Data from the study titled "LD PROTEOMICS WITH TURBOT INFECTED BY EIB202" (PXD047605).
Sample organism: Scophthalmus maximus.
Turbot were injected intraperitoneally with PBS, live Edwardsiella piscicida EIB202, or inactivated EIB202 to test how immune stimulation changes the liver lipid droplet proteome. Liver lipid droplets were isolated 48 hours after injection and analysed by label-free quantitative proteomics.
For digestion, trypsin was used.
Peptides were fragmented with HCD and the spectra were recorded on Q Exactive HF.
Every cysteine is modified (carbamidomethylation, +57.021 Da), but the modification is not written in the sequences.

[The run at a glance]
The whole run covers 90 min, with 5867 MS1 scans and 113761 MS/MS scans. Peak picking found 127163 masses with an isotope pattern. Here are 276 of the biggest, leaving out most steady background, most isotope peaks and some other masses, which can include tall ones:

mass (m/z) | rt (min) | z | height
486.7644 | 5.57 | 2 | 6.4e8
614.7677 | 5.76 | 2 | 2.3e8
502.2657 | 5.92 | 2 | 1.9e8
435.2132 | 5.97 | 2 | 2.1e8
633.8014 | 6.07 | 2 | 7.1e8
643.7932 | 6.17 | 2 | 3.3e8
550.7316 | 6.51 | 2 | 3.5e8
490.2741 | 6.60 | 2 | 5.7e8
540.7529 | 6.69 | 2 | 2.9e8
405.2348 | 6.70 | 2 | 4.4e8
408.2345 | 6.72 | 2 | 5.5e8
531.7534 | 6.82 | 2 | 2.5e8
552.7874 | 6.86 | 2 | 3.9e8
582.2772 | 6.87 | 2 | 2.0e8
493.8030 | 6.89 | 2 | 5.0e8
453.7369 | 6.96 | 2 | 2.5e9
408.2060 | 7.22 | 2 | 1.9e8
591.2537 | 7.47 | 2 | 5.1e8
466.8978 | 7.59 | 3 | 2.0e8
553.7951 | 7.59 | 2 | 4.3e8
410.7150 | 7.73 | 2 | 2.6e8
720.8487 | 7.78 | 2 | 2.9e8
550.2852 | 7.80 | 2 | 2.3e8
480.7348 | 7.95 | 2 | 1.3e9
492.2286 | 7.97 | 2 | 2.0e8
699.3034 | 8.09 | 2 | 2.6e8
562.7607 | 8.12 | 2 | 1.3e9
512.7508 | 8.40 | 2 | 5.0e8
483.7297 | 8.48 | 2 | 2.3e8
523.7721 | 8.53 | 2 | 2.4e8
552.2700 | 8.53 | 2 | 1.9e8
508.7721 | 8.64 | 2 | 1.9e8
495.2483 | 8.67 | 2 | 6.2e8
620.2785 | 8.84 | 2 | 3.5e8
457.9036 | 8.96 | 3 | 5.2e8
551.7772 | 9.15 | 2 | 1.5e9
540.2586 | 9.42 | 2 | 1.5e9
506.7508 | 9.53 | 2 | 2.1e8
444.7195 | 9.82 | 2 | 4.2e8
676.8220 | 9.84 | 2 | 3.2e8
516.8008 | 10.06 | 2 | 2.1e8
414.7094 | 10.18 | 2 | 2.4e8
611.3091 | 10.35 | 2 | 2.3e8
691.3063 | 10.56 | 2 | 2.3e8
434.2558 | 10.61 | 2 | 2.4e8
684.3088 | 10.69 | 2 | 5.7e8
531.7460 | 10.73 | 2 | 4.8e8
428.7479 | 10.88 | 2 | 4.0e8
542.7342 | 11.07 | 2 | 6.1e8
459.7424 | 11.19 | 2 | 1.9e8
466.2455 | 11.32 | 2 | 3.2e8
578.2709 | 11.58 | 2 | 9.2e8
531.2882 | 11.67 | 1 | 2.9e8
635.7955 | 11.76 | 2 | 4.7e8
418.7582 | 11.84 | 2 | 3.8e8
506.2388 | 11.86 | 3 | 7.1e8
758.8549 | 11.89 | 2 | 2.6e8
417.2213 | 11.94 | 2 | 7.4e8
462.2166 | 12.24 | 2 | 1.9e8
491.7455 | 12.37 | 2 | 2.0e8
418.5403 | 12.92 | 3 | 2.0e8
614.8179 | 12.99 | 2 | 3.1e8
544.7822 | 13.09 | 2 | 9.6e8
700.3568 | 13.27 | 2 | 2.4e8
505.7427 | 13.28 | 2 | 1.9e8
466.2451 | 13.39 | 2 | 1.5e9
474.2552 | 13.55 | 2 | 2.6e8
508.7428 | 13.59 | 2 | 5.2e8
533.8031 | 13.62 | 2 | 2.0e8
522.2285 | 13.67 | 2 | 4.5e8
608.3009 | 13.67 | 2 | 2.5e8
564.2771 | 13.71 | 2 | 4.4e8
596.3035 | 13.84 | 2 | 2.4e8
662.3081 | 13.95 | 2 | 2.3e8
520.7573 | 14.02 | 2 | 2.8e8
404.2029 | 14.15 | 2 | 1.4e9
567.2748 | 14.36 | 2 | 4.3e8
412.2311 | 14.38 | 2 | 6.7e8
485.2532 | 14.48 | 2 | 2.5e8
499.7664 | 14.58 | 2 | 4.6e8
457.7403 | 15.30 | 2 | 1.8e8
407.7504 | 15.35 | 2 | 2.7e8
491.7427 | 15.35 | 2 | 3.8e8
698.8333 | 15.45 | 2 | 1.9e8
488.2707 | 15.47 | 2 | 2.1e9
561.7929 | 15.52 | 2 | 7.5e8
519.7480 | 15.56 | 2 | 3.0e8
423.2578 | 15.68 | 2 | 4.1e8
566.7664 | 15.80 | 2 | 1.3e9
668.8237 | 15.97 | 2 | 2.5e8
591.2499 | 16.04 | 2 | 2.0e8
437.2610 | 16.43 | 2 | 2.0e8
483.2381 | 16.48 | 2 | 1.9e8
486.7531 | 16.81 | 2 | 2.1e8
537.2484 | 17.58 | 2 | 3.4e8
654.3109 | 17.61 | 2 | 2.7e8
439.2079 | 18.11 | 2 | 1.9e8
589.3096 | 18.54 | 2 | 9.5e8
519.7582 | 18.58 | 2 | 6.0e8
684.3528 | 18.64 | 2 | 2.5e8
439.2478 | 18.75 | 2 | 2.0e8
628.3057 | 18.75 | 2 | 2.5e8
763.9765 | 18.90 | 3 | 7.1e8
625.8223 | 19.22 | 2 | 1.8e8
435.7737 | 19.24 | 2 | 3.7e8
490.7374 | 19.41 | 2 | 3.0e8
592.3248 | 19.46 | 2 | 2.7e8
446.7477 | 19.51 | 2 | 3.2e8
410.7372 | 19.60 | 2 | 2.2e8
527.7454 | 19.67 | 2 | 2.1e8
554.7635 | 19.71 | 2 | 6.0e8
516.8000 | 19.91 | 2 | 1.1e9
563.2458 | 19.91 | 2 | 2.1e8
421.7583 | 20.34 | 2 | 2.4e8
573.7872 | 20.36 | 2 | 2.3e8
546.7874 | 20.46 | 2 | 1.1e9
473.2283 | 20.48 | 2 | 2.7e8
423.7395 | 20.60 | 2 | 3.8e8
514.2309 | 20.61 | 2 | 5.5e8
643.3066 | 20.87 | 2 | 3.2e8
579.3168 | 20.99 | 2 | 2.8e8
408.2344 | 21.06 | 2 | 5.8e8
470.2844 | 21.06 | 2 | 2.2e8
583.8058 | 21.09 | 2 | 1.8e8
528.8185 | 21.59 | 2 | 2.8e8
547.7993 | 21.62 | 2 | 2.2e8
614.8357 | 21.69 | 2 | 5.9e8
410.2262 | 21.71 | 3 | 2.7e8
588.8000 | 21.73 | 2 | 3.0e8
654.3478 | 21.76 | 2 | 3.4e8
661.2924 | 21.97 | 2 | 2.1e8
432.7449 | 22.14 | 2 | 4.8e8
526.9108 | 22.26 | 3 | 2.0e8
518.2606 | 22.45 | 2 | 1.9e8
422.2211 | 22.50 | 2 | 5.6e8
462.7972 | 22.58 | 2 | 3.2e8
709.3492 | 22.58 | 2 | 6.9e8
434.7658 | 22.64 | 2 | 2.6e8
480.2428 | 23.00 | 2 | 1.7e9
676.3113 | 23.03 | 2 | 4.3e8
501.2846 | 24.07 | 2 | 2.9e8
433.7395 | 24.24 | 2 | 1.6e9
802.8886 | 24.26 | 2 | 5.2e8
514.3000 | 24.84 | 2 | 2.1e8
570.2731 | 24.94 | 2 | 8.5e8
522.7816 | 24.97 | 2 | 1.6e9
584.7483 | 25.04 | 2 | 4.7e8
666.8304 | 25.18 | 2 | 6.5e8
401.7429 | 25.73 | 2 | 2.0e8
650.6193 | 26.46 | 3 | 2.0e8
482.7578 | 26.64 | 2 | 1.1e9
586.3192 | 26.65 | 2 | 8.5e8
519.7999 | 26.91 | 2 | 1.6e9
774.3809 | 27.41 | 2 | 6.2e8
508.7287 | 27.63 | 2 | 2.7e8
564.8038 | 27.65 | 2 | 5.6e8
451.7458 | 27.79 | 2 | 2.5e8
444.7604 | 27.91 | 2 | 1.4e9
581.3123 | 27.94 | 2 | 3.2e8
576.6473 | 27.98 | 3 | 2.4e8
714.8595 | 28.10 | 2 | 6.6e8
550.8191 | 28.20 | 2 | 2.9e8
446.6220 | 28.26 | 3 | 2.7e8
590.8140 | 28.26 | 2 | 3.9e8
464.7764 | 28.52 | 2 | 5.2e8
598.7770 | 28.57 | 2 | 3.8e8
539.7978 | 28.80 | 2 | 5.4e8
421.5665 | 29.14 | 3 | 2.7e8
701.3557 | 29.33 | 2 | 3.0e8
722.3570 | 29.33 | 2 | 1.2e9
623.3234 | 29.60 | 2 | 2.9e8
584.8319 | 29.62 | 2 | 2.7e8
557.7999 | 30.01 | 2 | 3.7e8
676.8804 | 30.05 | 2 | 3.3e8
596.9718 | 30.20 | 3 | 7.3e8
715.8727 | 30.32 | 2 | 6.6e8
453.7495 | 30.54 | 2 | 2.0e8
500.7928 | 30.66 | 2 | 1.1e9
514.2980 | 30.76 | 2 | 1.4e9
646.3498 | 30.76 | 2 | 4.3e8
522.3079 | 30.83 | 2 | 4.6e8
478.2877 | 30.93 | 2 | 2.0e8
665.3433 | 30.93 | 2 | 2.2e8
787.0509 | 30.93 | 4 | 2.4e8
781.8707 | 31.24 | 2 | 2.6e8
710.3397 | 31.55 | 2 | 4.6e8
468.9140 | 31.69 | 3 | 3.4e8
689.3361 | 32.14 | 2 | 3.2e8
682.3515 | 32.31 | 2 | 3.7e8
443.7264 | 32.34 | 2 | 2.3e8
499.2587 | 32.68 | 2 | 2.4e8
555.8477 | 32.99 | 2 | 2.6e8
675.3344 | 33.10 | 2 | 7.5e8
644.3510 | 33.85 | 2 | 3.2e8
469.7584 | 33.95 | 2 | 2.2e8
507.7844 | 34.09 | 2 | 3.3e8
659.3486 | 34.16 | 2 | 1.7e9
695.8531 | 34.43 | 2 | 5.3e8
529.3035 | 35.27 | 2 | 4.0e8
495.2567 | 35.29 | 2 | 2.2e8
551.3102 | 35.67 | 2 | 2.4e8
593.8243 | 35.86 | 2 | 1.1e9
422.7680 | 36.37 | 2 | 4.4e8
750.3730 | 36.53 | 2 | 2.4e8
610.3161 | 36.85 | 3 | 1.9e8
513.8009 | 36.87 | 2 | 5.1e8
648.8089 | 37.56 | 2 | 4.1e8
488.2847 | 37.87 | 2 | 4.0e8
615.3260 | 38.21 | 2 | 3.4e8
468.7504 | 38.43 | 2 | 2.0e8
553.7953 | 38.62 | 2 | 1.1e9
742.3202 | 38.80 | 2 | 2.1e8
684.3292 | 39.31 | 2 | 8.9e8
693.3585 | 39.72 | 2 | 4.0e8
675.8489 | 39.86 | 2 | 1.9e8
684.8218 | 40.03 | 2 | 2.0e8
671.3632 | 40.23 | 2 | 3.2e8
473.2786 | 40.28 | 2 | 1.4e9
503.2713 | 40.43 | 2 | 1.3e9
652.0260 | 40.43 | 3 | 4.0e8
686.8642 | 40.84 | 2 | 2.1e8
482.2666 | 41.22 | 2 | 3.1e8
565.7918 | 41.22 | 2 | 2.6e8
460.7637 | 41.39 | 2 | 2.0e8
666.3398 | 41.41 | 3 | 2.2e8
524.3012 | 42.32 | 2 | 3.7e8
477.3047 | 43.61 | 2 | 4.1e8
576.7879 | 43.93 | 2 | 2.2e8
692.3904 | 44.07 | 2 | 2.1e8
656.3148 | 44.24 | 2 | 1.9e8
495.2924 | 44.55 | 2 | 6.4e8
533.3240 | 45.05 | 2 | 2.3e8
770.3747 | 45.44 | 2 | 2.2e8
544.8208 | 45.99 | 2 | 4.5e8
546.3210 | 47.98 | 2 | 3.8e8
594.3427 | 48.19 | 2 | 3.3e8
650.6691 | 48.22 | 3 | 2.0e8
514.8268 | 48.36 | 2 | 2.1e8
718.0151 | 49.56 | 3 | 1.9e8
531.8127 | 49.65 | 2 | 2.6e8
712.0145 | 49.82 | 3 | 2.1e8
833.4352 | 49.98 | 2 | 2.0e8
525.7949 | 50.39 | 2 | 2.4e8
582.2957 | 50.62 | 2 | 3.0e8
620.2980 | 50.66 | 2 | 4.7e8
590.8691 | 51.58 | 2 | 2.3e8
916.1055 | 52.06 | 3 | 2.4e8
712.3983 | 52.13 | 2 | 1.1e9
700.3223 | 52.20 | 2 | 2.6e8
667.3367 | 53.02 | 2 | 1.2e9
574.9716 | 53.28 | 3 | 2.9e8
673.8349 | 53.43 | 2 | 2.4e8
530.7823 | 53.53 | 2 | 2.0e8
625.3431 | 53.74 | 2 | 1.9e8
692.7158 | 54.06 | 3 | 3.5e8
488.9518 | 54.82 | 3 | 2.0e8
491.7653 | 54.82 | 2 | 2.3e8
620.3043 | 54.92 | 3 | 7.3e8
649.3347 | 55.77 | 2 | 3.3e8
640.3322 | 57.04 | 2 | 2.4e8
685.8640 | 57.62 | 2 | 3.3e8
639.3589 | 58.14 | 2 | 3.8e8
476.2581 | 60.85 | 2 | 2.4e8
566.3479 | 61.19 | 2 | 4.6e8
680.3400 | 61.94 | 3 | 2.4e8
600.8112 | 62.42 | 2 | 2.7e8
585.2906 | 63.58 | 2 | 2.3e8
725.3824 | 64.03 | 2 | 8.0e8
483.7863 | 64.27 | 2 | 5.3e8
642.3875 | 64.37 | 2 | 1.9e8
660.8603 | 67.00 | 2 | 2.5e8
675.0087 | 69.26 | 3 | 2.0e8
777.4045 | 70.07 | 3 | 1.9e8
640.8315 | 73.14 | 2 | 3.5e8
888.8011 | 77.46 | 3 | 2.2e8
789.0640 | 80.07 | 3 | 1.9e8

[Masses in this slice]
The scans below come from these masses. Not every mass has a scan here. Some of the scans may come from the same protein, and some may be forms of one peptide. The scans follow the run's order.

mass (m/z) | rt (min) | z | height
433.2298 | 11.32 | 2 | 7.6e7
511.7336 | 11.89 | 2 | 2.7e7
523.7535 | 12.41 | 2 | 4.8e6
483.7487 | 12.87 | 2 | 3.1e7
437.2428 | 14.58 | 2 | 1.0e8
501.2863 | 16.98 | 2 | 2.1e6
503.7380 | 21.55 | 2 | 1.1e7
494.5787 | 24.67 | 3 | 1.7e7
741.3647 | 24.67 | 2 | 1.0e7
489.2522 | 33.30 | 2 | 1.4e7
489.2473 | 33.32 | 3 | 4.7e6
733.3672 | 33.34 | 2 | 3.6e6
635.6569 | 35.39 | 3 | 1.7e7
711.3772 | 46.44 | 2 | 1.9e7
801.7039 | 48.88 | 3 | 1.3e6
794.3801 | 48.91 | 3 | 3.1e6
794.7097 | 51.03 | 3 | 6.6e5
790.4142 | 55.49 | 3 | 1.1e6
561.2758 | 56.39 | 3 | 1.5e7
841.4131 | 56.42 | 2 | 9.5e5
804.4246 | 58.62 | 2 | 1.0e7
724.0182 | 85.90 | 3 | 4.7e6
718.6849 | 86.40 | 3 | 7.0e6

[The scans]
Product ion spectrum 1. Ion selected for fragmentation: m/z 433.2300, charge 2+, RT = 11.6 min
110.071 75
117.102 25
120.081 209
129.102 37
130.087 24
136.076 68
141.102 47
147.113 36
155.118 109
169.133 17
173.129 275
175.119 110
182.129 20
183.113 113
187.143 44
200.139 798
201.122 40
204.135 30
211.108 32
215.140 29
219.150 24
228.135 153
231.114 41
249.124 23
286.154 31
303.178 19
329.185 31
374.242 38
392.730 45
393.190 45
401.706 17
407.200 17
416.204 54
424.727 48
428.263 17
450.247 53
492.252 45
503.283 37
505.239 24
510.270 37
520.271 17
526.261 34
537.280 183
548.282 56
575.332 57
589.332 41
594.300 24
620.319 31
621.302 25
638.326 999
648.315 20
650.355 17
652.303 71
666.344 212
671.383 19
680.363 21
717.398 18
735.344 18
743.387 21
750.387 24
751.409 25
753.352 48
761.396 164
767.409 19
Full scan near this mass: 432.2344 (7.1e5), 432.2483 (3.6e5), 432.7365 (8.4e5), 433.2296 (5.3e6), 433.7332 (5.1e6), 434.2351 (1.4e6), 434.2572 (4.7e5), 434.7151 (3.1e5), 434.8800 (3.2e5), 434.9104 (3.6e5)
Interpreted peaks:
  120.081 Imm-F
  175.119 y1
  187.143 IT-28 internal
  200.139 a2
  211.108 b2-17
  215.140 IT internal
  228.135 b2
  286.154 y2-17
  303.178 y2
  329.185 b3
  450.247 y3
  537.280 y4
  620.319 y5-18
  621.302 y5-17
  638.326 y5
  751.409 y6
Peptide call: NITSFQR - 99%

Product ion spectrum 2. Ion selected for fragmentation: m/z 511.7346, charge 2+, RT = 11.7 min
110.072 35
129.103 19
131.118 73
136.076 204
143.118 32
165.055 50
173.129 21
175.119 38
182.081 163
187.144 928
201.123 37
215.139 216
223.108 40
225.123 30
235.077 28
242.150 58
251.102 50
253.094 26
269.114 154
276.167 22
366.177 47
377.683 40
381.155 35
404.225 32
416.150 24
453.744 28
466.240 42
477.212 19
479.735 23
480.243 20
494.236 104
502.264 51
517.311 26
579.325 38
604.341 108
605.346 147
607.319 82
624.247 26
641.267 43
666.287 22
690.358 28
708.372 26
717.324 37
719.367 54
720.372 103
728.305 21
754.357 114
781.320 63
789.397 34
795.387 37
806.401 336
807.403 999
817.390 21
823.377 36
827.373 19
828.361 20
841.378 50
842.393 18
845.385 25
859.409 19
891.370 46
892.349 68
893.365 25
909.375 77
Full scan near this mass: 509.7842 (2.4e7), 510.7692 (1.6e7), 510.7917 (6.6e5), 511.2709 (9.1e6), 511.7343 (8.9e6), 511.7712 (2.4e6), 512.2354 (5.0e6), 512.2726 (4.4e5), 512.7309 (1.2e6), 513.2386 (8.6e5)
Interpreted peaks:
  110.072 Imm-H
  136.076 Imm-Y
  182.081 y1
  225.123 b2-17
  242.150 b2
  251.102 y2-18
  269.114 y2
  366.177 DHI internal
  377.683 b6^2
  381.155 QDH internal
  416.150 y3
  466.240 a4
  477.212 b4-17
  479.735 prec-64^2
  494.236 b4
  579.325 a5
  607.319 b5
  666.287 y5
  690.358 b6-64
  717.324 y6-64
  754.357 b6
  781.320 y6
  823.377 b7-18
  845.385 y7-64
  891.370 y7-18
  892.349 y7-17
  909.375 y7
Peptide call: IQDHIM(ox)SY - 99%

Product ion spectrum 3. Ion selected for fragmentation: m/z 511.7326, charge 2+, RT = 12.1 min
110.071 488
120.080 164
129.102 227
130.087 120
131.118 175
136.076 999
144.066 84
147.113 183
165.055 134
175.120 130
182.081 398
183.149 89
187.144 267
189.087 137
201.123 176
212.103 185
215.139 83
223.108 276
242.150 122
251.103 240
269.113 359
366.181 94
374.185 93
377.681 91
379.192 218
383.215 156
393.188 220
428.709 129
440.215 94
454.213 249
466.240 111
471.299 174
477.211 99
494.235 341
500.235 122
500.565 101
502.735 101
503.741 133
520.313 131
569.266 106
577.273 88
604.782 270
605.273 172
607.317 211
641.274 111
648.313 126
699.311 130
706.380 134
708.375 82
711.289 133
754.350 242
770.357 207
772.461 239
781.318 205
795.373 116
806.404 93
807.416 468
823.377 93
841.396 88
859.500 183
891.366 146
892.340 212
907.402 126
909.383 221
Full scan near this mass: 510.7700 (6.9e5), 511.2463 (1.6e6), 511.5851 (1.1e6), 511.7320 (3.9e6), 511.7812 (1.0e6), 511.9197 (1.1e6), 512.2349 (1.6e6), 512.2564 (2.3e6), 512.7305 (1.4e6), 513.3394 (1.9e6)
Same precursor as scan 2 and at about the same time. Shared peaks include that scan's b4, b5, b6, b6^2, y1, y2, y6 and y7.
Interpreted peaks:
  110.071 Imm-H
  136.076 Imm-Y
  182.081 y1
  242.150 b2
  251.103 y2-18
  269.113 y2
  377.681 b6^2
  466.240 a4
  477.211 b4-17
  494.235 b4
  607.317 b5
  754.350 b6
  781.318 y6
  823.377 b7-18
  841.396 b7
  891.366 y7-18
  909.383 y7
Peptide call: IQDHIM(ox)SY - 99%

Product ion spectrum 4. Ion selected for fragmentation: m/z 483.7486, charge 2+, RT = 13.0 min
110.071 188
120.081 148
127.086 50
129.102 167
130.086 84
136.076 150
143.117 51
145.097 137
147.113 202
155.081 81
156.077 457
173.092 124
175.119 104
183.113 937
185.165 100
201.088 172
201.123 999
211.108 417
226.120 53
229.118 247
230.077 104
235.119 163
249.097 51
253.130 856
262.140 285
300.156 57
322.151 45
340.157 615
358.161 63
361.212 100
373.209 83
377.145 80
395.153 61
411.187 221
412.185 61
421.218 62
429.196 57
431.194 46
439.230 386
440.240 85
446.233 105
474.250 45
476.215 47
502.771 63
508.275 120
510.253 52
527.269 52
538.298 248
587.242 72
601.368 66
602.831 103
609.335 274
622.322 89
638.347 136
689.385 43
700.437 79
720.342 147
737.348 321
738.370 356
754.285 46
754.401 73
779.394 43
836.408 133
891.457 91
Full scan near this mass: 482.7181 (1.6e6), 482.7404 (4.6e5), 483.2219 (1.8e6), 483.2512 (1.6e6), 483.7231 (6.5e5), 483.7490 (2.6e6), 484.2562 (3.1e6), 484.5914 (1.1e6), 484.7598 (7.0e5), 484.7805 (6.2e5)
Interpreted peaks:
  110.071 Imm-H
  156.077 y1
  173.092 EA-28 internal
  201.088 EA internal
  201.123 a2
  211.108 b2-18
  229.118 b2
  235.119 y2-18
  253.130 y2
  300.156 VEA internal
  322.151 y3-18
  340.157 y3
  358.161 b3
  411.187 b4-18
  421.218 y4-18
  429.196 b4
  439.230 y4
  510.253 b5-18
  538.298 y5
  609.335 y6
  738.370 y7
Peptide call: EVEAVVSPH - 99%

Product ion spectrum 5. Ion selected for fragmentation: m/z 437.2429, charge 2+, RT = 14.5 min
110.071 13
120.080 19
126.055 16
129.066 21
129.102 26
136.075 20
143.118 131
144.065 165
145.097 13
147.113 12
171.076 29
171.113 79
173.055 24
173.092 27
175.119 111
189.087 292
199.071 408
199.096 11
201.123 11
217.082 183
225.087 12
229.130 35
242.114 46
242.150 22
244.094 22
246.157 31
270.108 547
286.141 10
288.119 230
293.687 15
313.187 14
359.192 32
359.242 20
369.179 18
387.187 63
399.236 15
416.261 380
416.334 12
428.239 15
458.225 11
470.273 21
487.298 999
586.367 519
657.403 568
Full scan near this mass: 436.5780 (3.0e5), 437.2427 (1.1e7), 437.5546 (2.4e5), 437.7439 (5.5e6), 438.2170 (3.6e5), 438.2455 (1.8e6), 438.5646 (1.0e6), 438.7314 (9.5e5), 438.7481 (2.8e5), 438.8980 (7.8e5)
Interpreted peaks:
  129.066 AG internal
  143.118 AV-28 internal
  145.097 TA-28 internal
  171.113 AV internal
  173.092 TA internal
  175.119 y1
  189.087 a2
  199.071 b2-18
  217.082 b2
  229.130 y2-17
  242.150 AVA internal
  246.157 y2
  270.108 b3-18
  288.119 b3
  293.687 y6^2
  313.187 AGLA internal
  359.192 a4
  359.242 y3
  369.179 b4-18
  387.187 b4
  399.236 y4-17
  416.261 y4
  428.239 prec-18^2
  458.225 b5
  470.273 y5-17
  487.298 y5
  586.367 y6
  657.403 y7
Peptide call: DTAVAGLAR - 99%

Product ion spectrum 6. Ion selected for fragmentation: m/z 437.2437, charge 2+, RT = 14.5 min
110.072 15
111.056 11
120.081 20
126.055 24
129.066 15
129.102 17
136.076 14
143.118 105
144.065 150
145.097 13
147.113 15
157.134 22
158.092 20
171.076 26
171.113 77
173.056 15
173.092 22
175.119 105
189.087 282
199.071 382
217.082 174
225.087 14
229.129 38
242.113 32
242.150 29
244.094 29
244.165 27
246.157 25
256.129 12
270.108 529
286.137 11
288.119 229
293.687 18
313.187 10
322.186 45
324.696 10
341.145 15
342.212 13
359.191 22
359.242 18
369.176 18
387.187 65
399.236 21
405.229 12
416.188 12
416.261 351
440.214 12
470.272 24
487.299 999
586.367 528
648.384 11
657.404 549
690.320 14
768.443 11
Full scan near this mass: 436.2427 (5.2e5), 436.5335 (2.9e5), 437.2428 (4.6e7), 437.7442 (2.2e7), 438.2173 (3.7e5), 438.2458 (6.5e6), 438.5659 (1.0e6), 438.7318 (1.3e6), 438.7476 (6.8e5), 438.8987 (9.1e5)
The same precursor as scan 5 and at about the same time. The peaks in common include scan 5's y1, y2, y3, y4, y5, y6, y6^2 and y7.
Interpreted peaks:
  129.066 AG internal
  143.118 AV-28 internal
  145.097 TA-28 internal
  158.092 y1-17
  171.113 AV internal
  173.092 TA internal
  175.119 y1
  189.087 a2
  199.071 b2-18
  217.082 b2
  229.129 y2-17
  242.150 AVA internal
  246.157 y2
  270.108 b3-18
  288.119 b3
  293.687 y6^2
  313.187 AGLA internal
  342.212 y3-17
  359.191 a4
  359.242 y3
  369.176 b4-18
  387.187 b4
  399.236 y4-17
  416.261 y4
  440.214 b5-18
  470.272 y5-17
  487.299 y5
  586.367 y6
  657.404 y7
Peptide call: DTAVAGLAR - 99%

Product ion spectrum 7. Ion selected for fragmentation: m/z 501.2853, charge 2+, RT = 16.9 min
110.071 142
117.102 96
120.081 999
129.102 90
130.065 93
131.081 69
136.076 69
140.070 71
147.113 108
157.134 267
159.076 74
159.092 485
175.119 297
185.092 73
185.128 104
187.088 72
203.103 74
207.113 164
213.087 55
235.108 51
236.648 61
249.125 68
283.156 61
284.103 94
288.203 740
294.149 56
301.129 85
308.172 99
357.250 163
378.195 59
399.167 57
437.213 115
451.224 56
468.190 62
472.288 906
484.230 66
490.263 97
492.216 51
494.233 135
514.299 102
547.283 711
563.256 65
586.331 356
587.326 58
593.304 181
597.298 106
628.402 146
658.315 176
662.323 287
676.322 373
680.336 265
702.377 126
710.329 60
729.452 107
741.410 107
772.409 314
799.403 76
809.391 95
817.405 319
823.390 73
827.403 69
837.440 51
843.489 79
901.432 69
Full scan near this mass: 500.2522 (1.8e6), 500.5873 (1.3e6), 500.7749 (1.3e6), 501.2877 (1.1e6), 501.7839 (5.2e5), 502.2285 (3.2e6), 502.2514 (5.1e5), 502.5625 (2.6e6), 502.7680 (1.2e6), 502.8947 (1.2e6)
Interpreted peaks:
  129.102 y1-18
  131.081 a2
  147.113 y1
  159.076 b2
  357.250 y3
  628.402 y6
  729.452 y7
  837.440 b9-18
  843.489 y8
Peptide call: ASNTSALPIK - 80%; else another sequence or form - 20%

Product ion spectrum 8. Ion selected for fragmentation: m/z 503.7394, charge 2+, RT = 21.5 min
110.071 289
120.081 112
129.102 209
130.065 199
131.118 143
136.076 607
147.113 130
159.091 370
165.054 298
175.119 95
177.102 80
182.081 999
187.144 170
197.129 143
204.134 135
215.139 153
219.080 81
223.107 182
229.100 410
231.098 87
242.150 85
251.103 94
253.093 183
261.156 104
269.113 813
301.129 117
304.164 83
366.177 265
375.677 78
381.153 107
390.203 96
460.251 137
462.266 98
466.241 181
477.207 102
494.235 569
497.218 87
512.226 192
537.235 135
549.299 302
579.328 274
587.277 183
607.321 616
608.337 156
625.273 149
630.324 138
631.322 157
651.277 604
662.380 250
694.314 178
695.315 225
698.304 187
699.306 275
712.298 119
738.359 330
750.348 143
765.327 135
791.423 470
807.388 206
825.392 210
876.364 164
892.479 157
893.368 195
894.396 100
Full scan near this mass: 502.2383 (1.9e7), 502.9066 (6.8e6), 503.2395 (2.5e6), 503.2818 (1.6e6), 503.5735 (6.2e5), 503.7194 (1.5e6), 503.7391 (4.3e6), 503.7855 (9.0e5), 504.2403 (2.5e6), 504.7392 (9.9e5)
Against scan 3, the neutral mass is about 15.99 Da lighter. Shared peaks include scan 3's b2, b4, b5, y1 and y2. Moved by the same mass: scan 3's b6 to 738.359, b7 to 825.392, y6 to 765.327.
Interpreted peaks:
  110.071 Imm-H
  136.076 Imm-Y
  182.081 y1
  242.150 b2
  251.103 y2-18
  269.113 y2
  304.164 b5^2
  366.177 DHI internal
  381.153 QDH internal
  466.241 a4
  477.207 b4-17
  494.235 b4
  497.218 DHIM internal
  579.328 a5
  607.321 b5
  738.359 b6
  765.327 y6
  807.388 b7-18
  825.392 b7
  876.364 y7-17
Peptide call: IQDHIMSY - 99%

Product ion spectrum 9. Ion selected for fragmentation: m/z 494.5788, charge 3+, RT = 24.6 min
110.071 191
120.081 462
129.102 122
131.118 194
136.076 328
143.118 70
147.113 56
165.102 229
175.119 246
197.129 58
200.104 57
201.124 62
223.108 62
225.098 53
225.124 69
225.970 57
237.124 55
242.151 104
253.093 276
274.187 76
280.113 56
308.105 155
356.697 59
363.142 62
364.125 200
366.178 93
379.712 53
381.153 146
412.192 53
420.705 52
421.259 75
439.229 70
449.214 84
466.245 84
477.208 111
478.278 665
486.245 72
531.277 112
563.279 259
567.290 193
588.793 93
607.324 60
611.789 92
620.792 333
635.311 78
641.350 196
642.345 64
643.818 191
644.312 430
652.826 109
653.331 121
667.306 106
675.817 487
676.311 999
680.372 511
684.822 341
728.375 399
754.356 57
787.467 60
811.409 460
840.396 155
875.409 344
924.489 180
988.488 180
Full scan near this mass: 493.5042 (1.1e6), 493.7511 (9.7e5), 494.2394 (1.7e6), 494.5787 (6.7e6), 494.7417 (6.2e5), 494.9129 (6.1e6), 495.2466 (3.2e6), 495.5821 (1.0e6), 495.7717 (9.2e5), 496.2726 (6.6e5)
Compared with scan 2, the neutral mass is about 459.26 Da heavier. Shared peaks include that scan's b2, b5 and b6. Shifted by that mass: scan 2's y1 to 641.350 (y5 here), y2 to 728.375 (y6 here), y3 to 875.409 (y7 here).
Interpreted peaks:
  110.071 Imm-H
  120.081 Imm-F
  136.076 Imm-Y
  175.119 y1
  225.098 DH-28 internal
  225.124 b2-17
  242.151 b2
  253.093 DH internal
  274.187 y2
  366.178 DHI internal
  381.153 QDH internal
  412.192 b7-18^2
  421.259 y3
  477.208 b4-17
  478.278 y4
  531.277 y9-64^2
  563.279 y9^2
  588.793 y10-64^2
  607.324 b5
  611.789 y10-18^2
  620.792 y10^2
  641.350 y5
  652.826 y11-64^2
  653.331 y11-64^2 isotope
  675.817 y11-18^2
  676.311 y11-17^2
  684.822 y11^2
  728.375 y6
  754.356 b6
  811.409 y7-64
  875.409 y7
  924.489 y8-64
  988.488 y8
Peptide call: IQDHIM(ox)SYGFVR - 99%

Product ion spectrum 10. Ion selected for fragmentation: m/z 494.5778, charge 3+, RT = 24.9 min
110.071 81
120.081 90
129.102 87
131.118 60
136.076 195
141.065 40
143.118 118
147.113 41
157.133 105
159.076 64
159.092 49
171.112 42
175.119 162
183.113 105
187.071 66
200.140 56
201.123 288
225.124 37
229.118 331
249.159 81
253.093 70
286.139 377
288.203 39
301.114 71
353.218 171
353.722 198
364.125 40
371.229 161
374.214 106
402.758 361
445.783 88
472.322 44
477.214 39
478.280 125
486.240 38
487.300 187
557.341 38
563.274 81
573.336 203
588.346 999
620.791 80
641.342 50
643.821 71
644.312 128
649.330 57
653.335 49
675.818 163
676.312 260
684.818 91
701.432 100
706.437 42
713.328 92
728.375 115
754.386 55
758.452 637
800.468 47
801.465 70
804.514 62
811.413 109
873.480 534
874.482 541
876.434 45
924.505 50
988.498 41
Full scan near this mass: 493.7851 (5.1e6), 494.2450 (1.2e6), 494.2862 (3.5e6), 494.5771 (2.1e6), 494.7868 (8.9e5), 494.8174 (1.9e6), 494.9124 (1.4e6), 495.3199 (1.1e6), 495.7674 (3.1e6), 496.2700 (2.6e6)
Same precursor as scan 9 and at about the same time. Shared peaks include that scan's y1, y4, y5, y6, y8, y9^2, y10^2 and y11^2.
Interpreted peaks:
  110.071 Imm-H
  120.081 Imm-F
  136.076 Imm-Y
  175.119 y1
  225.124 b2-17
  477.214 b4-17
  478.280 y4
  486.240 y8-17^2
  563.274 y9^2
  620.791 y10^2
  641.342 y5
  675.818 y11-18^2
  676.312 y11-17^2
  684.818 y11^2
  728.375 y6
  811.413 y7-64
  988.498 y8
Peptide call: IQDHIM(ox)SYGFVR - 99%
Another precursor seems to contribute: IDGITIQAR, 2+, precursor 493.78. Ions: b2 229.118, b3 286.139, y3 374.214, y4 487.300, y5 588.346, y6 701.432, y7 758.452, y8 873.480

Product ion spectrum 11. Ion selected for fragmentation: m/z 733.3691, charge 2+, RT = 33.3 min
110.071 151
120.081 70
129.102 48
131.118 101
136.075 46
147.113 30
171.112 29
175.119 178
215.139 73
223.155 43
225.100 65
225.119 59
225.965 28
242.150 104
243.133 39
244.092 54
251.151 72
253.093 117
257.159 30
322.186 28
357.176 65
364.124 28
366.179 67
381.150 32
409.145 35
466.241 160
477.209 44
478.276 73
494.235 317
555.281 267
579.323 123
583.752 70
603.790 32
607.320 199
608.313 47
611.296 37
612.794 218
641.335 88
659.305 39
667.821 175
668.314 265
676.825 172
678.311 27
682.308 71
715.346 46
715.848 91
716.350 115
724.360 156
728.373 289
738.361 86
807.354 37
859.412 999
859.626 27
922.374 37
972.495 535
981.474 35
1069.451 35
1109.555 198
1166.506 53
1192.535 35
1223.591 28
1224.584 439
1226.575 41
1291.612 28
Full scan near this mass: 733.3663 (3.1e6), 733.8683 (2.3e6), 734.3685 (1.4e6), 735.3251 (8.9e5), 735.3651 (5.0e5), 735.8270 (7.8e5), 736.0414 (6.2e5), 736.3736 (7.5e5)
Against scan 10, this peptide measures about 15.99 Da lighter. Shared peaks include that scan's y1, y4, y5 and y6. Moved by the same mass, divided by the ion's charge: scan 10's y8 to 972.495, y9^2 to 555.281, y10^2 to 612.794, y11^2 to 676.825.
Interpreted peaks:
  110.071 Imm-H
  120.081 Imm-F
  136.075 Imm-Y
  175.119 y1
  223.155 HI-28 internal
  242.150 b2
  244.092 QD internal
  251.151 HI internal
  253.093 DH internal
  257.159 y2-17
  357.176 b3
  366.179 DHI internal
  381.150 QDH internal
  466.241 a4
  477.209 b4-17
  478.276 y4
  494.235 b4
  555.281 y9^2
  579.323 a5
  603.790 y10-18^2
  607.320 b5
  612.794 y10^2
  641.335 y5
  667.821 y11-18^2
  668.314 y11-17^2
  676.825 y11^2
  724.360 prec-18^2
  728.373 y6
  738.361 b6
  859.412 y7
  972.495 y8
  1109.555 y9
  1192.535 b10
  1224.584 y10
  1291.612 b11
Peptide call: IQDHIMSYGFVR - 99%

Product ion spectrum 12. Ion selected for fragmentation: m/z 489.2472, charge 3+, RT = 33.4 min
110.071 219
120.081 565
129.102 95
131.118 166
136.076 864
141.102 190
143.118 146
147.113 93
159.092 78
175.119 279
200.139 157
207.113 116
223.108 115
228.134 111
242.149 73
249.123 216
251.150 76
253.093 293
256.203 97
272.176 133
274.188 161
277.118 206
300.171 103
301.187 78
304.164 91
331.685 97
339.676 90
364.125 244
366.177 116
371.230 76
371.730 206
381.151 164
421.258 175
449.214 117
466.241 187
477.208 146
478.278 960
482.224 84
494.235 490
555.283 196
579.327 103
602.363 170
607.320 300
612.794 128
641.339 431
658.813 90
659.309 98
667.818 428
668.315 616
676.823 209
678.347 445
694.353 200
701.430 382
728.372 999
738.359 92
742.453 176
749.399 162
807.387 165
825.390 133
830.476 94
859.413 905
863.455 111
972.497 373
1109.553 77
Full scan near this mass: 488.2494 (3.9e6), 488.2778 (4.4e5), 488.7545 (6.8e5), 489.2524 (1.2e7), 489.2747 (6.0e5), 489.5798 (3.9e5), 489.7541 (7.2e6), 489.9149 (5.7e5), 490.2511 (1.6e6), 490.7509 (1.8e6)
The same neutral mass as scan 11, at another charge and at about the same time. Recurring here: that scan's y5, y6, y7, y8, y9, y9^2, y10^2 and y11^2.
Interpreted peaks:
  110.071 Imm-H
  120.081 Imm-F
  136.076 Imm-Y
  175.119 y1
  242.149 b2
  251.150 HI internal
  253.093 DH internal
  274.188 y2
  304.164 b5^2
  366.177 DHI internal
  381.151 QDH internal
  421.258 y3
  466.241 a4
  477.208 b4-17
  478.278 y4
  494.235 b4
  555.283 y9^2
  579.327 a5
  607.320 b5
  612.794 y10^2
  641.339 y5
  667.818 y11-18^2
  668.315 y11-17^2
  676.823 y11^2
  728.372 y6
  738.359 b6
  807.387 b7-18
  825.390 b7
  859.413 y7
  972.497 y8
  1109.553 y9
Peptide call: IQDHIMSYGFVR - 99%

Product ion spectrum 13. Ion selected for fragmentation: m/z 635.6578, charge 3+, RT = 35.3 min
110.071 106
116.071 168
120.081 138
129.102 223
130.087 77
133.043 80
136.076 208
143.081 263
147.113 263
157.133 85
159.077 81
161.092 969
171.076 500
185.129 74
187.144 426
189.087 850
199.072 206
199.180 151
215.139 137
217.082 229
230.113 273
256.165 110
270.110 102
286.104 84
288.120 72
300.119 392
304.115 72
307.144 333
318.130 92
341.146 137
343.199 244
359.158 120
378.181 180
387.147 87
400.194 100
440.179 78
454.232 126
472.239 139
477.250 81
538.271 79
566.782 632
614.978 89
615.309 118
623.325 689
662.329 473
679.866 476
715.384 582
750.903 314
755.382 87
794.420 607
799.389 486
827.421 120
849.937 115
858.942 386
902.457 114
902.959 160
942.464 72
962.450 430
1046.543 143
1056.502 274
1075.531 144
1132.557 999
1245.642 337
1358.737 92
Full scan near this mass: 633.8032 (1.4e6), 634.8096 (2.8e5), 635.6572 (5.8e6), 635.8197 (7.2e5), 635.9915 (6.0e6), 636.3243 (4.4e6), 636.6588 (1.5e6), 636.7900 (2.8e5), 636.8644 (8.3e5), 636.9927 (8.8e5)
Interpreted peaks:
  110.071 Imm-H
  129.102 y1-18
  130.087 y1-17
  133.043 Imm-C(cam)
  136.076 Imm-Y
  143.081 AA internal
  147.113 y1
  157.133 AL-28 internal
  159.077 SA internal
  161.092 a2
  171.076 b2-18
  185.129 AL internal
  189.087 b2
  199.072 SE-18 internal
  217.082 SE internal
  230.113 SAA internal
  256.165 AAL internal
  270.110 ESA-18 internal
  286.104 SES-18 internal
  288.120 ESA internal
  300.119 b3-18
  304.115 SES internal
  307.144 y2
  318.130 b3
  343.199 SAAL internal
  359.158 ESAA internal
  378.181 y3
  387.147 b4-18
  400.194 y7^2
  477.250 y4
  538.271 y9^2
  566.782 y10^2
  623.325 y11^2
  662.329 y6
  679.866 y12^2
  715.384 y13^2
  750.903 y14^2
  794.420 y15^2
  799.389 y7
  849.937 y16-18^2
  858.942 y16^2
  902.457 y17^2
  902.959 y17^2 isotope
  962.450 y8
  1075.531 y9
  1132.557 y10
  1245.642 y11
  1358.737 y12
Peptide call: TSESAALIGLYHGQVACK - 99%

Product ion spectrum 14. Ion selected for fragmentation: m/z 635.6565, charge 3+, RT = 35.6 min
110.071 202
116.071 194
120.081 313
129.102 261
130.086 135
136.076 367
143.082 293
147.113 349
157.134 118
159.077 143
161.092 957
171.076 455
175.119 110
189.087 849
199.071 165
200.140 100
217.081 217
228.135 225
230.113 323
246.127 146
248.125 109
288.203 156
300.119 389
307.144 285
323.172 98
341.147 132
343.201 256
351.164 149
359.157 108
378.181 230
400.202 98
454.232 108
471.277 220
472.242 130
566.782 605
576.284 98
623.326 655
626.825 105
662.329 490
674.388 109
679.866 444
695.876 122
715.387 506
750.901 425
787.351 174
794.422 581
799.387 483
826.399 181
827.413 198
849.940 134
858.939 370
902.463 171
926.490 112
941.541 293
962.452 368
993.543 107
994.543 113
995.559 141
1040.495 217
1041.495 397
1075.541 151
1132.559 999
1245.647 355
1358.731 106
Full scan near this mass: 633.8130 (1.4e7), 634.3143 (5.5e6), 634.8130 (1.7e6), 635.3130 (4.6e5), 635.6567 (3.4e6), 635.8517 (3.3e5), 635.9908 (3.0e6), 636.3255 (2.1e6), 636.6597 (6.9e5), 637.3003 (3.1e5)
The same precursor as scan 13 and at about the same time. Shared peaks include scan 13's y11^2, y12, y12^2, y13^2, y14^2, y15^2, y16^2 and y17^2.
Interpreted peaks:
  110.071 Imm-H
  129.102 y1-18
  130.086 y1-17
  136.076 Imm-Y
  143.082 AA internal
  147.113 y1
  159.077 SA internal
  161.092 a2
  171.076 b2-18
  189.087 b2
  199.071 SE-18 internal
  200.140 QV-28 internal
  217.081 SE internal
  228.135 QV internal
  230.113 SAA internal
  300.119 b3-18
  307.144 y2
  359.157 ESAA internal
  378.181 y3
  400.202 y7^2
  566.782 y10^2
  623.326 y11^2
  662.329 y6
  679.866 y12^2
  715.387 y13^2
  750.901 y14^2
  794.422 y15^2
  799.387 y7
  849.940 y16-18^2
  858.939 y16^2
  902.463 y17^2
  962.452 y8
  1075.541 y9
  1132.559 y10
  1245.647 y11
  1358.731 y12
Peptide call: TSESAALIGLYHGQVACK - 99%

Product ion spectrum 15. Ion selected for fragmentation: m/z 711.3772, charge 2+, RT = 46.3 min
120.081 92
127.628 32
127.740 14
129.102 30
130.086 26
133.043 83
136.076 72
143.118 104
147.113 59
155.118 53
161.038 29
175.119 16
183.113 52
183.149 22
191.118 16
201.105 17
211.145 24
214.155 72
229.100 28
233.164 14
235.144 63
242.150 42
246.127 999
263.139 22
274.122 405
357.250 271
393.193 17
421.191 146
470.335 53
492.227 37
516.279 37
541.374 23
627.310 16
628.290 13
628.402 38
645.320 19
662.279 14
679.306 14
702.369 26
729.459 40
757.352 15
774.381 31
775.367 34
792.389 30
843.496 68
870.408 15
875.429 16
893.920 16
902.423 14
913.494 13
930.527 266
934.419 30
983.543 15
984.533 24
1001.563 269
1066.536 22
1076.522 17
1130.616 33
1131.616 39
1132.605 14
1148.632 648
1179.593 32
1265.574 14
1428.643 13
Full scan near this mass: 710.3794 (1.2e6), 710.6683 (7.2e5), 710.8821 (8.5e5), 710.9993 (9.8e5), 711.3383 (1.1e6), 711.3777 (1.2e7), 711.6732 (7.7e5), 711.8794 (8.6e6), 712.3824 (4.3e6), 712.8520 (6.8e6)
Interpreted peaks:
  120.081 Imm-F
  129.102 y1-18
  130.086 y1-17
  133.043 a1
  147.113 y1
  183.149 LP-28 internal
  211.145 LP internal
  246.127 a2
  274.122 b2
  357.250 y3
  393.193 a3
  421.191 b3
  470.335 y4
  492.227 b4
  541.374 y5
  628.402 y6
  702.369 prec-18^2
  843.496 y8
  913.494 y9-17
  930.527 y9
  984.533 y10-17
  1001.563 y10
  1130.616 y11-18
  1131.616 y11-18 isotope
  1148.632 y11
Peptide call: CIFASNTSALPIK - 99%

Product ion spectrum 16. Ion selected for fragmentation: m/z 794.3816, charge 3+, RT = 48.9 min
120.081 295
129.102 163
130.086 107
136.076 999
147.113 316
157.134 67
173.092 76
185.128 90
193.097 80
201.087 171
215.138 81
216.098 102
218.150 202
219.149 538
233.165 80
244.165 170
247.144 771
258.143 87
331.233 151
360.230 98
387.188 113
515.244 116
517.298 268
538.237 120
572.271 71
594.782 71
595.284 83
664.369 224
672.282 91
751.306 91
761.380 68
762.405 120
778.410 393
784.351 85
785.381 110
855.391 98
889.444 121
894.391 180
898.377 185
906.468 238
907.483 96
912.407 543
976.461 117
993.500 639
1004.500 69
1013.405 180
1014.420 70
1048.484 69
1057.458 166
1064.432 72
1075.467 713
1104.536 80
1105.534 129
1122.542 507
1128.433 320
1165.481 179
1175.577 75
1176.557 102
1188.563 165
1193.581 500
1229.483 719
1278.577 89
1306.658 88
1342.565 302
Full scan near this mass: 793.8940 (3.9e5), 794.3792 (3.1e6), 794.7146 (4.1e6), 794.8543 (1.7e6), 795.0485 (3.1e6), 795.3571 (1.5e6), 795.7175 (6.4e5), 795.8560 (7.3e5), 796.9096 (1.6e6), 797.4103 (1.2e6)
Interpreted peaks:
  120.081 Imm-F
  129.102 y1-18
  130.086 y1-17
  136.076 Imm-Y
  147.113 y1
  157.134 LA-28 internal
  173.092 AE-28 internal
  185.128 LA internal
  201.087 AE internal
  216.098 SQ internal
  218.150 y2
  258.143 b3
  331.233 y3
  387.188 b4
  515.244 b5
  517.298 y5
  572.271 b6
  664.369 y6
  761.380 y7-17
  778.410 y7
  784.351 b8
  855.391 b9
  889.444 y8-17
  894.391 b10-18
  906.468 y8
  912.407 b10
  976.461 y9-17
  993.500 y9
  1057.458 b11-18
  1075.467 b11
  1104.536 y10-18
  1122.542 y10
  1175.577 y11-18
  1176.557 y11-17
  1188.563 b12
  1193.581 y11
  1306.658 y12
Peptide call: TGVEQGPDAGYLAESQNFGELAK - 99%
Another precursor seems to contribute: VFITDDFNDM(ox)MPK, 2+, precursor 794.85. Ions: y2 244.165, b2 247.144, b3 360.230, y7 898.377, y8 1013.405, y9 1128.433, y10 1229.483, y11 1342.565

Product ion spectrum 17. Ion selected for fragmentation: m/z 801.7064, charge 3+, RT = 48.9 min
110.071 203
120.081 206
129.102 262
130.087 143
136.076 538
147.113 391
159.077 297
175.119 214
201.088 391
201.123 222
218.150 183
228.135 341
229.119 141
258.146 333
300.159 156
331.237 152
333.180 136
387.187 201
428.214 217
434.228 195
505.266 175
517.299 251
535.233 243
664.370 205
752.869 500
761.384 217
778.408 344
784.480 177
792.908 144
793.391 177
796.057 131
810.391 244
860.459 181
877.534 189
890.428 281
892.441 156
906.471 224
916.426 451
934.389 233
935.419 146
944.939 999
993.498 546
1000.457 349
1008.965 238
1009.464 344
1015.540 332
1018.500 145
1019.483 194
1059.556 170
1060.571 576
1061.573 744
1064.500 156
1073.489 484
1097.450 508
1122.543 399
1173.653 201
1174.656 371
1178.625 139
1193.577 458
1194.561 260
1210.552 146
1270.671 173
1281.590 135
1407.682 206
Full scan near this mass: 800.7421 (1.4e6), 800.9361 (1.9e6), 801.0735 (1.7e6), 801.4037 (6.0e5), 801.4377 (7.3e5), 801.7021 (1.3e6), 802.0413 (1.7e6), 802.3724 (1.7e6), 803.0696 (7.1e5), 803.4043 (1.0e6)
Relative to scan 16, the neutral mass is about 21.97 Da heavier. Recurring here: that scan's y3, y5, y6, y7, y8, y9, y10 and y11. Moved by the same mass: that scan's b10 to 934.389, b11 to 1097.450, b12 to 1210.552.
Interpreted peaks:
  120.081 Imm-F
  129.102 y1-18
  130.087 y1-17
  136.076 Imm-Y
  147.113 y1
  159.077 b2
  201.088 AE internal
  201.123 y2-17
  218.150 y2
  229.119 VE internal
  258.146 b3
  331.237 y3
  387.187 b4
  517.299 y5
  664.370 y6
  761.384 y7-17
  778.408 y7
  906.471 y8
  916.426 y17^2
  934.389 b10
  944.939 y18^2
  993.498 y9
  1000.457 y19-17^2
  1008.965 y19^2
  1009.464 y19^2 isotope
  1064.500 y20-18^2
  1073.489 y20^2
  1097.450 b11
  1122.543 y10
  1193.577 y11
  1210.552 b12
  1281.590 b13
Peptide call: TGVEQGPDAGYLAESQNFGELAK, carrying a sodium ion in place of a proton (+21.982 Da) at an undetermined site - 90%

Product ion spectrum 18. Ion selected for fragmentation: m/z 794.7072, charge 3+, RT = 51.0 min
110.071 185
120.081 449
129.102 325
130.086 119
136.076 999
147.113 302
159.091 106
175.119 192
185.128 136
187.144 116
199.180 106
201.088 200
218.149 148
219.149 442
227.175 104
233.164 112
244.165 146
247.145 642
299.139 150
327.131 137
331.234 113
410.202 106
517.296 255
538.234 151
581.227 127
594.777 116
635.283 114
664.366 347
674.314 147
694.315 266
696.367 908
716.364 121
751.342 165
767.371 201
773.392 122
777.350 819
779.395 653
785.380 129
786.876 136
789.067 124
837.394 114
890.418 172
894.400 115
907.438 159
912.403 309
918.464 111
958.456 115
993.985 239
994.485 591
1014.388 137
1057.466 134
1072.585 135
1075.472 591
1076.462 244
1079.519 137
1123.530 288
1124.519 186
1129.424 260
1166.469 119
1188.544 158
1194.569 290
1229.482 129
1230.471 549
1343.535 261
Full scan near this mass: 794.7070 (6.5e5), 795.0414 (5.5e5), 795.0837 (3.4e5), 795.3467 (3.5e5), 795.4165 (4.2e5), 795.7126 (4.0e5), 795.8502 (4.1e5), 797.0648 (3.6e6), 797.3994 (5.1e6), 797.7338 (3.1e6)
Compared with scan 16, the neutral mass is about 0.98 Da heavier. Recurring here: that scan's b10, b11, b12, y1, y2, y3, y5 and y6. Shifted by that mass: that scan's y7 to 779.395, y8 to 907.438, y9 to 994.485, y10 to 1123.530, y11 to 1194.569.
Interpreted peaks:
  120.081 Imm-F
  129.102 y1-18
  130.086 y1-17
  136.076 Imm-Y
  147.113 y1
  218.149 y2
  331.234 y3
  517.296 y5
  664.366 y6
  779.395 y7
  890.418 y8-17
  894.400 b10-18
  907.438 y8
  912.403 b10
  994.485 y9
  1057.466 b11-18
  1075.472 b11
  1123.530 y10
  1188.544 b12
  1194.569 y11
Peptide call: TGVEQGPDAGYLAESQN(deam)FGELAK - 99%

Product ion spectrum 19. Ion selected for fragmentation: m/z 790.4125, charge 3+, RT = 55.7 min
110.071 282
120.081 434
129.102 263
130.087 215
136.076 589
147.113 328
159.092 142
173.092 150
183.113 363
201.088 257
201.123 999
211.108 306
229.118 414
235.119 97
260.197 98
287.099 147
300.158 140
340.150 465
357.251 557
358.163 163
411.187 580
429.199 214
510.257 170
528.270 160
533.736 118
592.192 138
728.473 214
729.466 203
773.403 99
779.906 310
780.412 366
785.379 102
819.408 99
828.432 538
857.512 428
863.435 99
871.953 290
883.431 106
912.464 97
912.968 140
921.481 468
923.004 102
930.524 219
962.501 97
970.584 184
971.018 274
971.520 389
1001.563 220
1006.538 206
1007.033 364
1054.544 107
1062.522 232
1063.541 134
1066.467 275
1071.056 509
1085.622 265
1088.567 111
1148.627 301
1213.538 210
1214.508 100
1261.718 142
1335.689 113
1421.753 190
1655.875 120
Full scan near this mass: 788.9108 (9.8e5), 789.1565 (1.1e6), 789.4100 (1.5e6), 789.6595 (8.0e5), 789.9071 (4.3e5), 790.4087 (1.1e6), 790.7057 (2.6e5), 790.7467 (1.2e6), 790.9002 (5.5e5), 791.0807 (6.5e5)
Against scan 15, this peptide measures about 947.48 Da heavier. Recurring here: scan 15's y1, y3, y9, y10 and y11.
Interpreted peaks:
  110.071 Imm-H
  120.081 Imm-F
  129.102 y1-18
  130.087 y1-17
  147.113 y1
  173.092 EA-28 internal
  201.088 EA internal
  201.123 a2
  211.108 b2-18
  229.118 b2
  235.119 PH internal
  260.197 y2
  300.158 VEA internal
  340.150 b3-18
  357.251 y3
  358.163 b3
  411.187 b4-18
  429.199 b4
  510.257 b5-18
  528.270 b5
  779.906 y14^2
  780.412 y14^2 isotope
  828.432 y15^2
  863.435 y16-17^2
  871.953 y16^2
  912.968 y17-17^2
  921.481 y17^2
  930.524 y9
  962.501 y18-17^2
  971.018 y18^2
  971.520 y18^2 isotope
  1001.563 y10
  1006.538 y19^2
  1007.033 y19^2 isotope
  1071.056 y20^2
  1148.627 y11
  1261.718 y12
  1421.753 y13
  1655.875 y15
Peptide call: EVEAVVSPHCIFASNTSALPIK - 99%

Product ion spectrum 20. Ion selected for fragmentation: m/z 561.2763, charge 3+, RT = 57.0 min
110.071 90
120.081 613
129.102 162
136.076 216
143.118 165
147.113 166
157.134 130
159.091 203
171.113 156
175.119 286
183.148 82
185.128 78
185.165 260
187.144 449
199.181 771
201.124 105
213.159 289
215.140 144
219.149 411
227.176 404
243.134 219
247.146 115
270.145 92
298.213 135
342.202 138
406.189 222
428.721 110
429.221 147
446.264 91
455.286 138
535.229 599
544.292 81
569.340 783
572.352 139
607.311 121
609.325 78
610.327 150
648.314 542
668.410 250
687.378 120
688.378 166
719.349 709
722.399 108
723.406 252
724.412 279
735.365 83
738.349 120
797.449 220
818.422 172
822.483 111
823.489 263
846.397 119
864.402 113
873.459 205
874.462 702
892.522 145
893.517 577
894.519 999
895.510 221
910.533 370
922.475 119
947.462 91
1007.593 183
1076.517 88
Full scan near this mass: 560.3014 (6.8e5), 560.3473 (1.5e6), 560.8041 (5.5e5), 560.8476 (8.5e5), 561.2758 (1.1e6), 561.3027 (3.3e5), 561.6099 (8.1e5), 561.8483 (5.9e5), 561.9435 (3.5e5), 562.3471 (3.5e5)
Interpreted peaks:
  136.076 Imm-Y
  175.119 y1
  187.144 a2
  215.140 b2
  406.189 y3
  535.229 y4
  648.314 y5
  719.349 y6
  735.365 b6
  818.422 y7
  846.397 b7-18
  864.402 b7
  947.462 y8
  1076.517 y9
Peptide call: TIDYLEEVAIECAR - 99%
Another precursor seems to contribute: LVLEVPLPSR, 2+, precursor 561.85. Ions: b2 213.159, b4 455.286, y5 569.340, y6 668.410, y7 797.449, y8 910.533

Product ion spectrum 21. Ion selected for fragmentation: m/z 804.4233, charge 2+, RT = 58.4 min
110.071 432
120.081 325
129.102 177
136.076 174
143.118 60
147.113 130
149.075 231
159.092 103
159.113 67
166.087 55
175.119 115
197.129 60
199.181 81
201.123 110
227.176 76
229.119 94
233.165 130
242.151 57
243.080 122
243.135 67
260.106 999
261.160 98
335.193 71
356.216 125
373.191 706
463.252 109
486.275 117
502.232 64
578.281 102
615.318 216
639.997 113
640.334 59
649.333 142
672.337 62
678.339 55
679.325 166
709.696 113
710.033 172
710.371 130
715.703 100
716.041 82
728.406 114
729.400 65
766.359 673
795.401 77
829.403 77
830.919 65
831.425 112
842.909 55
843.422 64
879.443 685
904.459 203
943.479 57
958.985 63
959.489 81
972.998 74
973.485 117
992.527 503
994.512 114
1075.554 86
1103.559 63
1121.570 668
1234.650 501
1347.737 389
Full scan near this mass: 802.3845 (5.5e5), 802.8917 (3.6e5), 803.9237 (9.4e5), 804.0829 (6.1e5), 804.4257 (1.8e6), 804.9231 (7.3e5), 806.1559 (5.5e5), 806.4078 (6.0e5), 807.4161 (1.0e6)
Interpreted peaks:
  129.102 y1-18
  147.113 y1
  199.181 LL-28 internal
  201.123 IS internal
  227.176 LL internal
  242.151 QL internal
  243.080 b2-17
  243.135 LE internal
  260.106 b2
  335.193 y3
  356.216 LLE internal
  373.191 b3
  463.252 y4
  486.275 b4
  578.281 y5
  615.318 b5
  679.325 y6
  728.406 b6
  729.400 y13-18^2
  766.359 y7
  879.443 y8
  992.527 y9
  1103.559 y10-18
  1121.570 y10
  1234.650 y11
  1347.737 y12
Peptide call: MQLLEIISTDQTSK via the M+1 peak - 99%

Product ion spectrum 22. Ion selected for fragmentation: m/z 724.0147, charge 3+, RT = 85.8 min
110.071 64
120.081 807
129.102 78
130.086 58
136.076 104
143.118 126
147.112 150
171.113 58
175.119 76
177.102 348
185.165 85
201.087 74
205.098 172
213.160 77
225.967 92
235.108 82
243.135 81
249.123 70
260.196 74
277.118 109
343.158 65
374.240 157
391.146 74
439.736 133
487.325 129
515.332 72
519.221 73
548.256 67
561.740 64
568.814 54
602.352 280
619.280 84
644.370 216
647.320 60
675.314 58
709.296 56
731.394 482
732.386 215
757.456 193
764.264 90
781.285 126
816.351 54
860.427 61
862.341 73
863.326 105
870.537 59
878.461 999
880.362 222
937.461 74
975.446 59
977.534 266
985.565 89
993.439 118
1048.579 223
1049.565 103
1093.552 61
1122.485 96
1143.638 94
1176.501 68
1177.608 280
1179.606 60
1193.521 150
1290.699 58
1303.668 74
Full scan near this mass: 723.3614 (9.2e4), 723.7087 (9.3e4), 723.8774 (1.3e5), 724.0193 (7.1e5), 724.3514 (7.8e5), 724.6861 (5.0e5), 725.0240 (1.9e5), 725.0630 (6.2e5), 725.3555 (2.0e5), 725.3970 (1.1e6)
Interpreted peaks:
  120.081 Imm-F
  129.102 y1-18
  130.086 y1-17
  143.118 AV-28 internal
  147.112 y1
  171.113 AV internal
  177.102 a2
  185.165 VI-28 internal
  201.087 EA internal
  205.098 b2
  213.160 VI internal
  243.135 IE internal
  249.123 FE-28 internal
  260.196 y2
  277.118 FE internal
  374.240 y3
  439.736 y7^2
  487.325 y4
  519.221 b5
  602.352 y5
  731.394 y6
  764.264 b7-17
  781.285 b7
  816.351 b8-64
  862.341 b8-18
  863.326 b8-17
  878.461 y7
  880.362 b8
  977.534 y8
  993.439 b9
  1048.579 y9
  1122.485 b10
  1176.501 b11-17
  1177.608 y10
  1193.521 b11
  1290.699 y11
Peptide call: GFENADM(ox)VIEAVFEDINIK - 99%

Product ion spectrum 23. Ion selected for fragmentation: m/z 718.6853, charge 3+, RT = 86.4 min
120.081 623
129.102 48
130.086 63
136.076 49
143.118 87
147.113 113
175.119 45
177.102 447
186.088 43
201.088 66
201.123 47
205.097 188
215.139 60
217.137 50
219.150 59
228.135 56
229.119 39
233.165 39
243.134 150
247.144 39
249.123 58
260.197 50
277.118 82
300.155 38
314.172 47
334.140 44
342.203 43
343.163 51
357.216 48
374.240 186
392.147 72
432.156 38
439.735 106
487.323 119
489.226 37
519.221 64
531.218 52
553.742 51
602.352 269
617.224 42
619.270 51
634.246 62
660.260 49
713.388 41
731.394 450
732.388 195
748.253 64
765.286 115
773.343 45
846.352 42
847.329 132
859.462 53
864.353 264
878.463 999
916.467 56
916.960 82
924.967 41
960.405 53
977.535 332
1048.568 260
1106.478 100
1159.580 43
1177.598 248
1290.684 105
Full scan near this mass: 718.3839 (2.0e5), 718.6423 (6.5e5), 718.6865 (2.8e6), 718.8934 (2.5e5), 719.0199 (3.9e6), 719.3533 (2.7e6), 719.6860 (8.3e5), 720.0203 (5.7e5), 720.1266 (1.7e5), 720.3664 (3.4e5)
Relative to scan 22, the neutral mass is about 15.99 Da lighter. Recurring here: that scan's y4, y5, y6, y7, y7^2, y8, y9 and y11. Moved by the same mass: scan 22's b7 to 765.286, b10 to 1106.478.
Interpreted peaks:
  120.081 Imm-F
  129.102 y1-18
  130.086 y1-17
  147.113 y1
  177.102 a2
  186.088 NA internal
  201.088 EA internal
  201.123 DI-28 internal
  205.097 b2
  215.139 IE-28 internal
  219.150 VF-28 internal
  228.135 IN internal
  229.119 DI internal
  243.134 IE internal
  247.144 VF internal
  249.123 FE-28 internal
  260.197 y2
  277.118 FE internal
  300.155 EAV internal
  314.172 IEA internal
  334.140 b3
  342.203 VIE internal
  343.163 DIN internal
  357.216 y3-17
  374.240 y3
  392.147 FED internal
  432.156 NADM internal
  439.735 y7^2
  487.323 y4
  519.221 b5
  602.352 y5
  617.224 b6-17
  634.246 b6
  713.388 y6-18
  731.394 y6
  765.286 b7
  846.352 b8-18
  847.329 b8-17
  864.353 b8
  878.463 y7
  960.405 b9-17
  977.535 y8
  1048.568 y9
  1106.478 b10
  1290.684 y11
Peptide call: GFENADMVIEAVFEDINIK - 99%

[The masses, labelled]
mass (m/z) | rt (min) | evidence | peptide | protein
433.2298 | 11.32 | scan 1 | NITSFQR | hadhab
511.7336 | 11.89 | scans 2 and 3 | IQDHIM(ox)SY | hadhab
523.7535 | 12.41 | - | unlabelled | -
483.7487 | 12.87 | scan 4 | EVEAVVSPH | hadhab
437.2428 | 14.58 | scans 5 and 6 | DTAVAGLAR | hadhab
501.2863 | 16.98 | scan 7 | ASNTSALPIK (uncertain) | hadhab, if the peptide is right
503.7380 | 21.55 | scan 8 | IQDHIMSY | hadhab
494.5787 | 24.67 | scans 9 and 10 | IQDHIM(ox)SYGFVR | hadhab
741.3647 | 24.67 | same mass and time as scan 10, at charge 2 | IQDHIM(ox)SYGFVR | hadhab
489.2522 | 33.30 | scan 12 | IQDHIMSYGFVR | hadhab
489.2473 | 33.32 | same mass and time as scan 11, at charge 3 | IQDHIMSYGFVR | hadhab
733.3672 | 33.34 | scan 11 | IQDHIMSYGFVR | hadhab
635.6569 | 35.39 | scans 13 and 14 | TSESAALIGLYHGQVACK | hadhab
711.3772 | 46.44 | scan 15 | CIFASNTSALPIK | hadhab
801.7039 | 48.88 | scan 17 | TGVEQGPDAGYLAESQNFGELAK + a sodium ion in place of a proton (+21.982 Da) (site open) | hadhab
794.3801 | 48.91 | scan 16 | TGVEQGPDAGYLAESQNFGELAK | hadhab
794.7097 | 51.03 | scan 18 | TGVEQGPDAGYLAESQN(deam)FGELAK | hadhab
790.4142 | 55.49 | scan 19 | EVEAVVSPHCIFASNTSALPIK | hadhab
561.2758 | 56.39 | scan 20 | TIDYLEEVAIECAR | hadhab
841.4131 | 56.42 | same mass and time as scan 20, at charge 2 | TIDYLEEVAIECAR | hadhab
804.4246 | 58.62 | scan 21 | MQLLEIISTDQTSK via the M+1 peak | hadhab
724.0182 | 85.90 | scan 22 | GFENADM(ox)VIEAVFEDINIK | hadhab
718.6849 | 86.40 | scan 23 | GFENADMVIEAVFEDINIK | hadhab

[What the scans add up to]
- Scans 1, 2, 3, 4, 5, 6, 8, 9, 10, 11, 12, 13, 14, 15, 16, 17, 18, 19, 20, 21, 22 and 23: 12 peptides of Trifunctional enzyme subunit alpha, mitochondrial (hadhab, A0A8D3CAX4). These scans cover residues 244-257, 276-287, 318-358, 399-407, 424-430, 445-463, 469-490 and 514-527 of its 771 residues. Scan 7 may belong here too.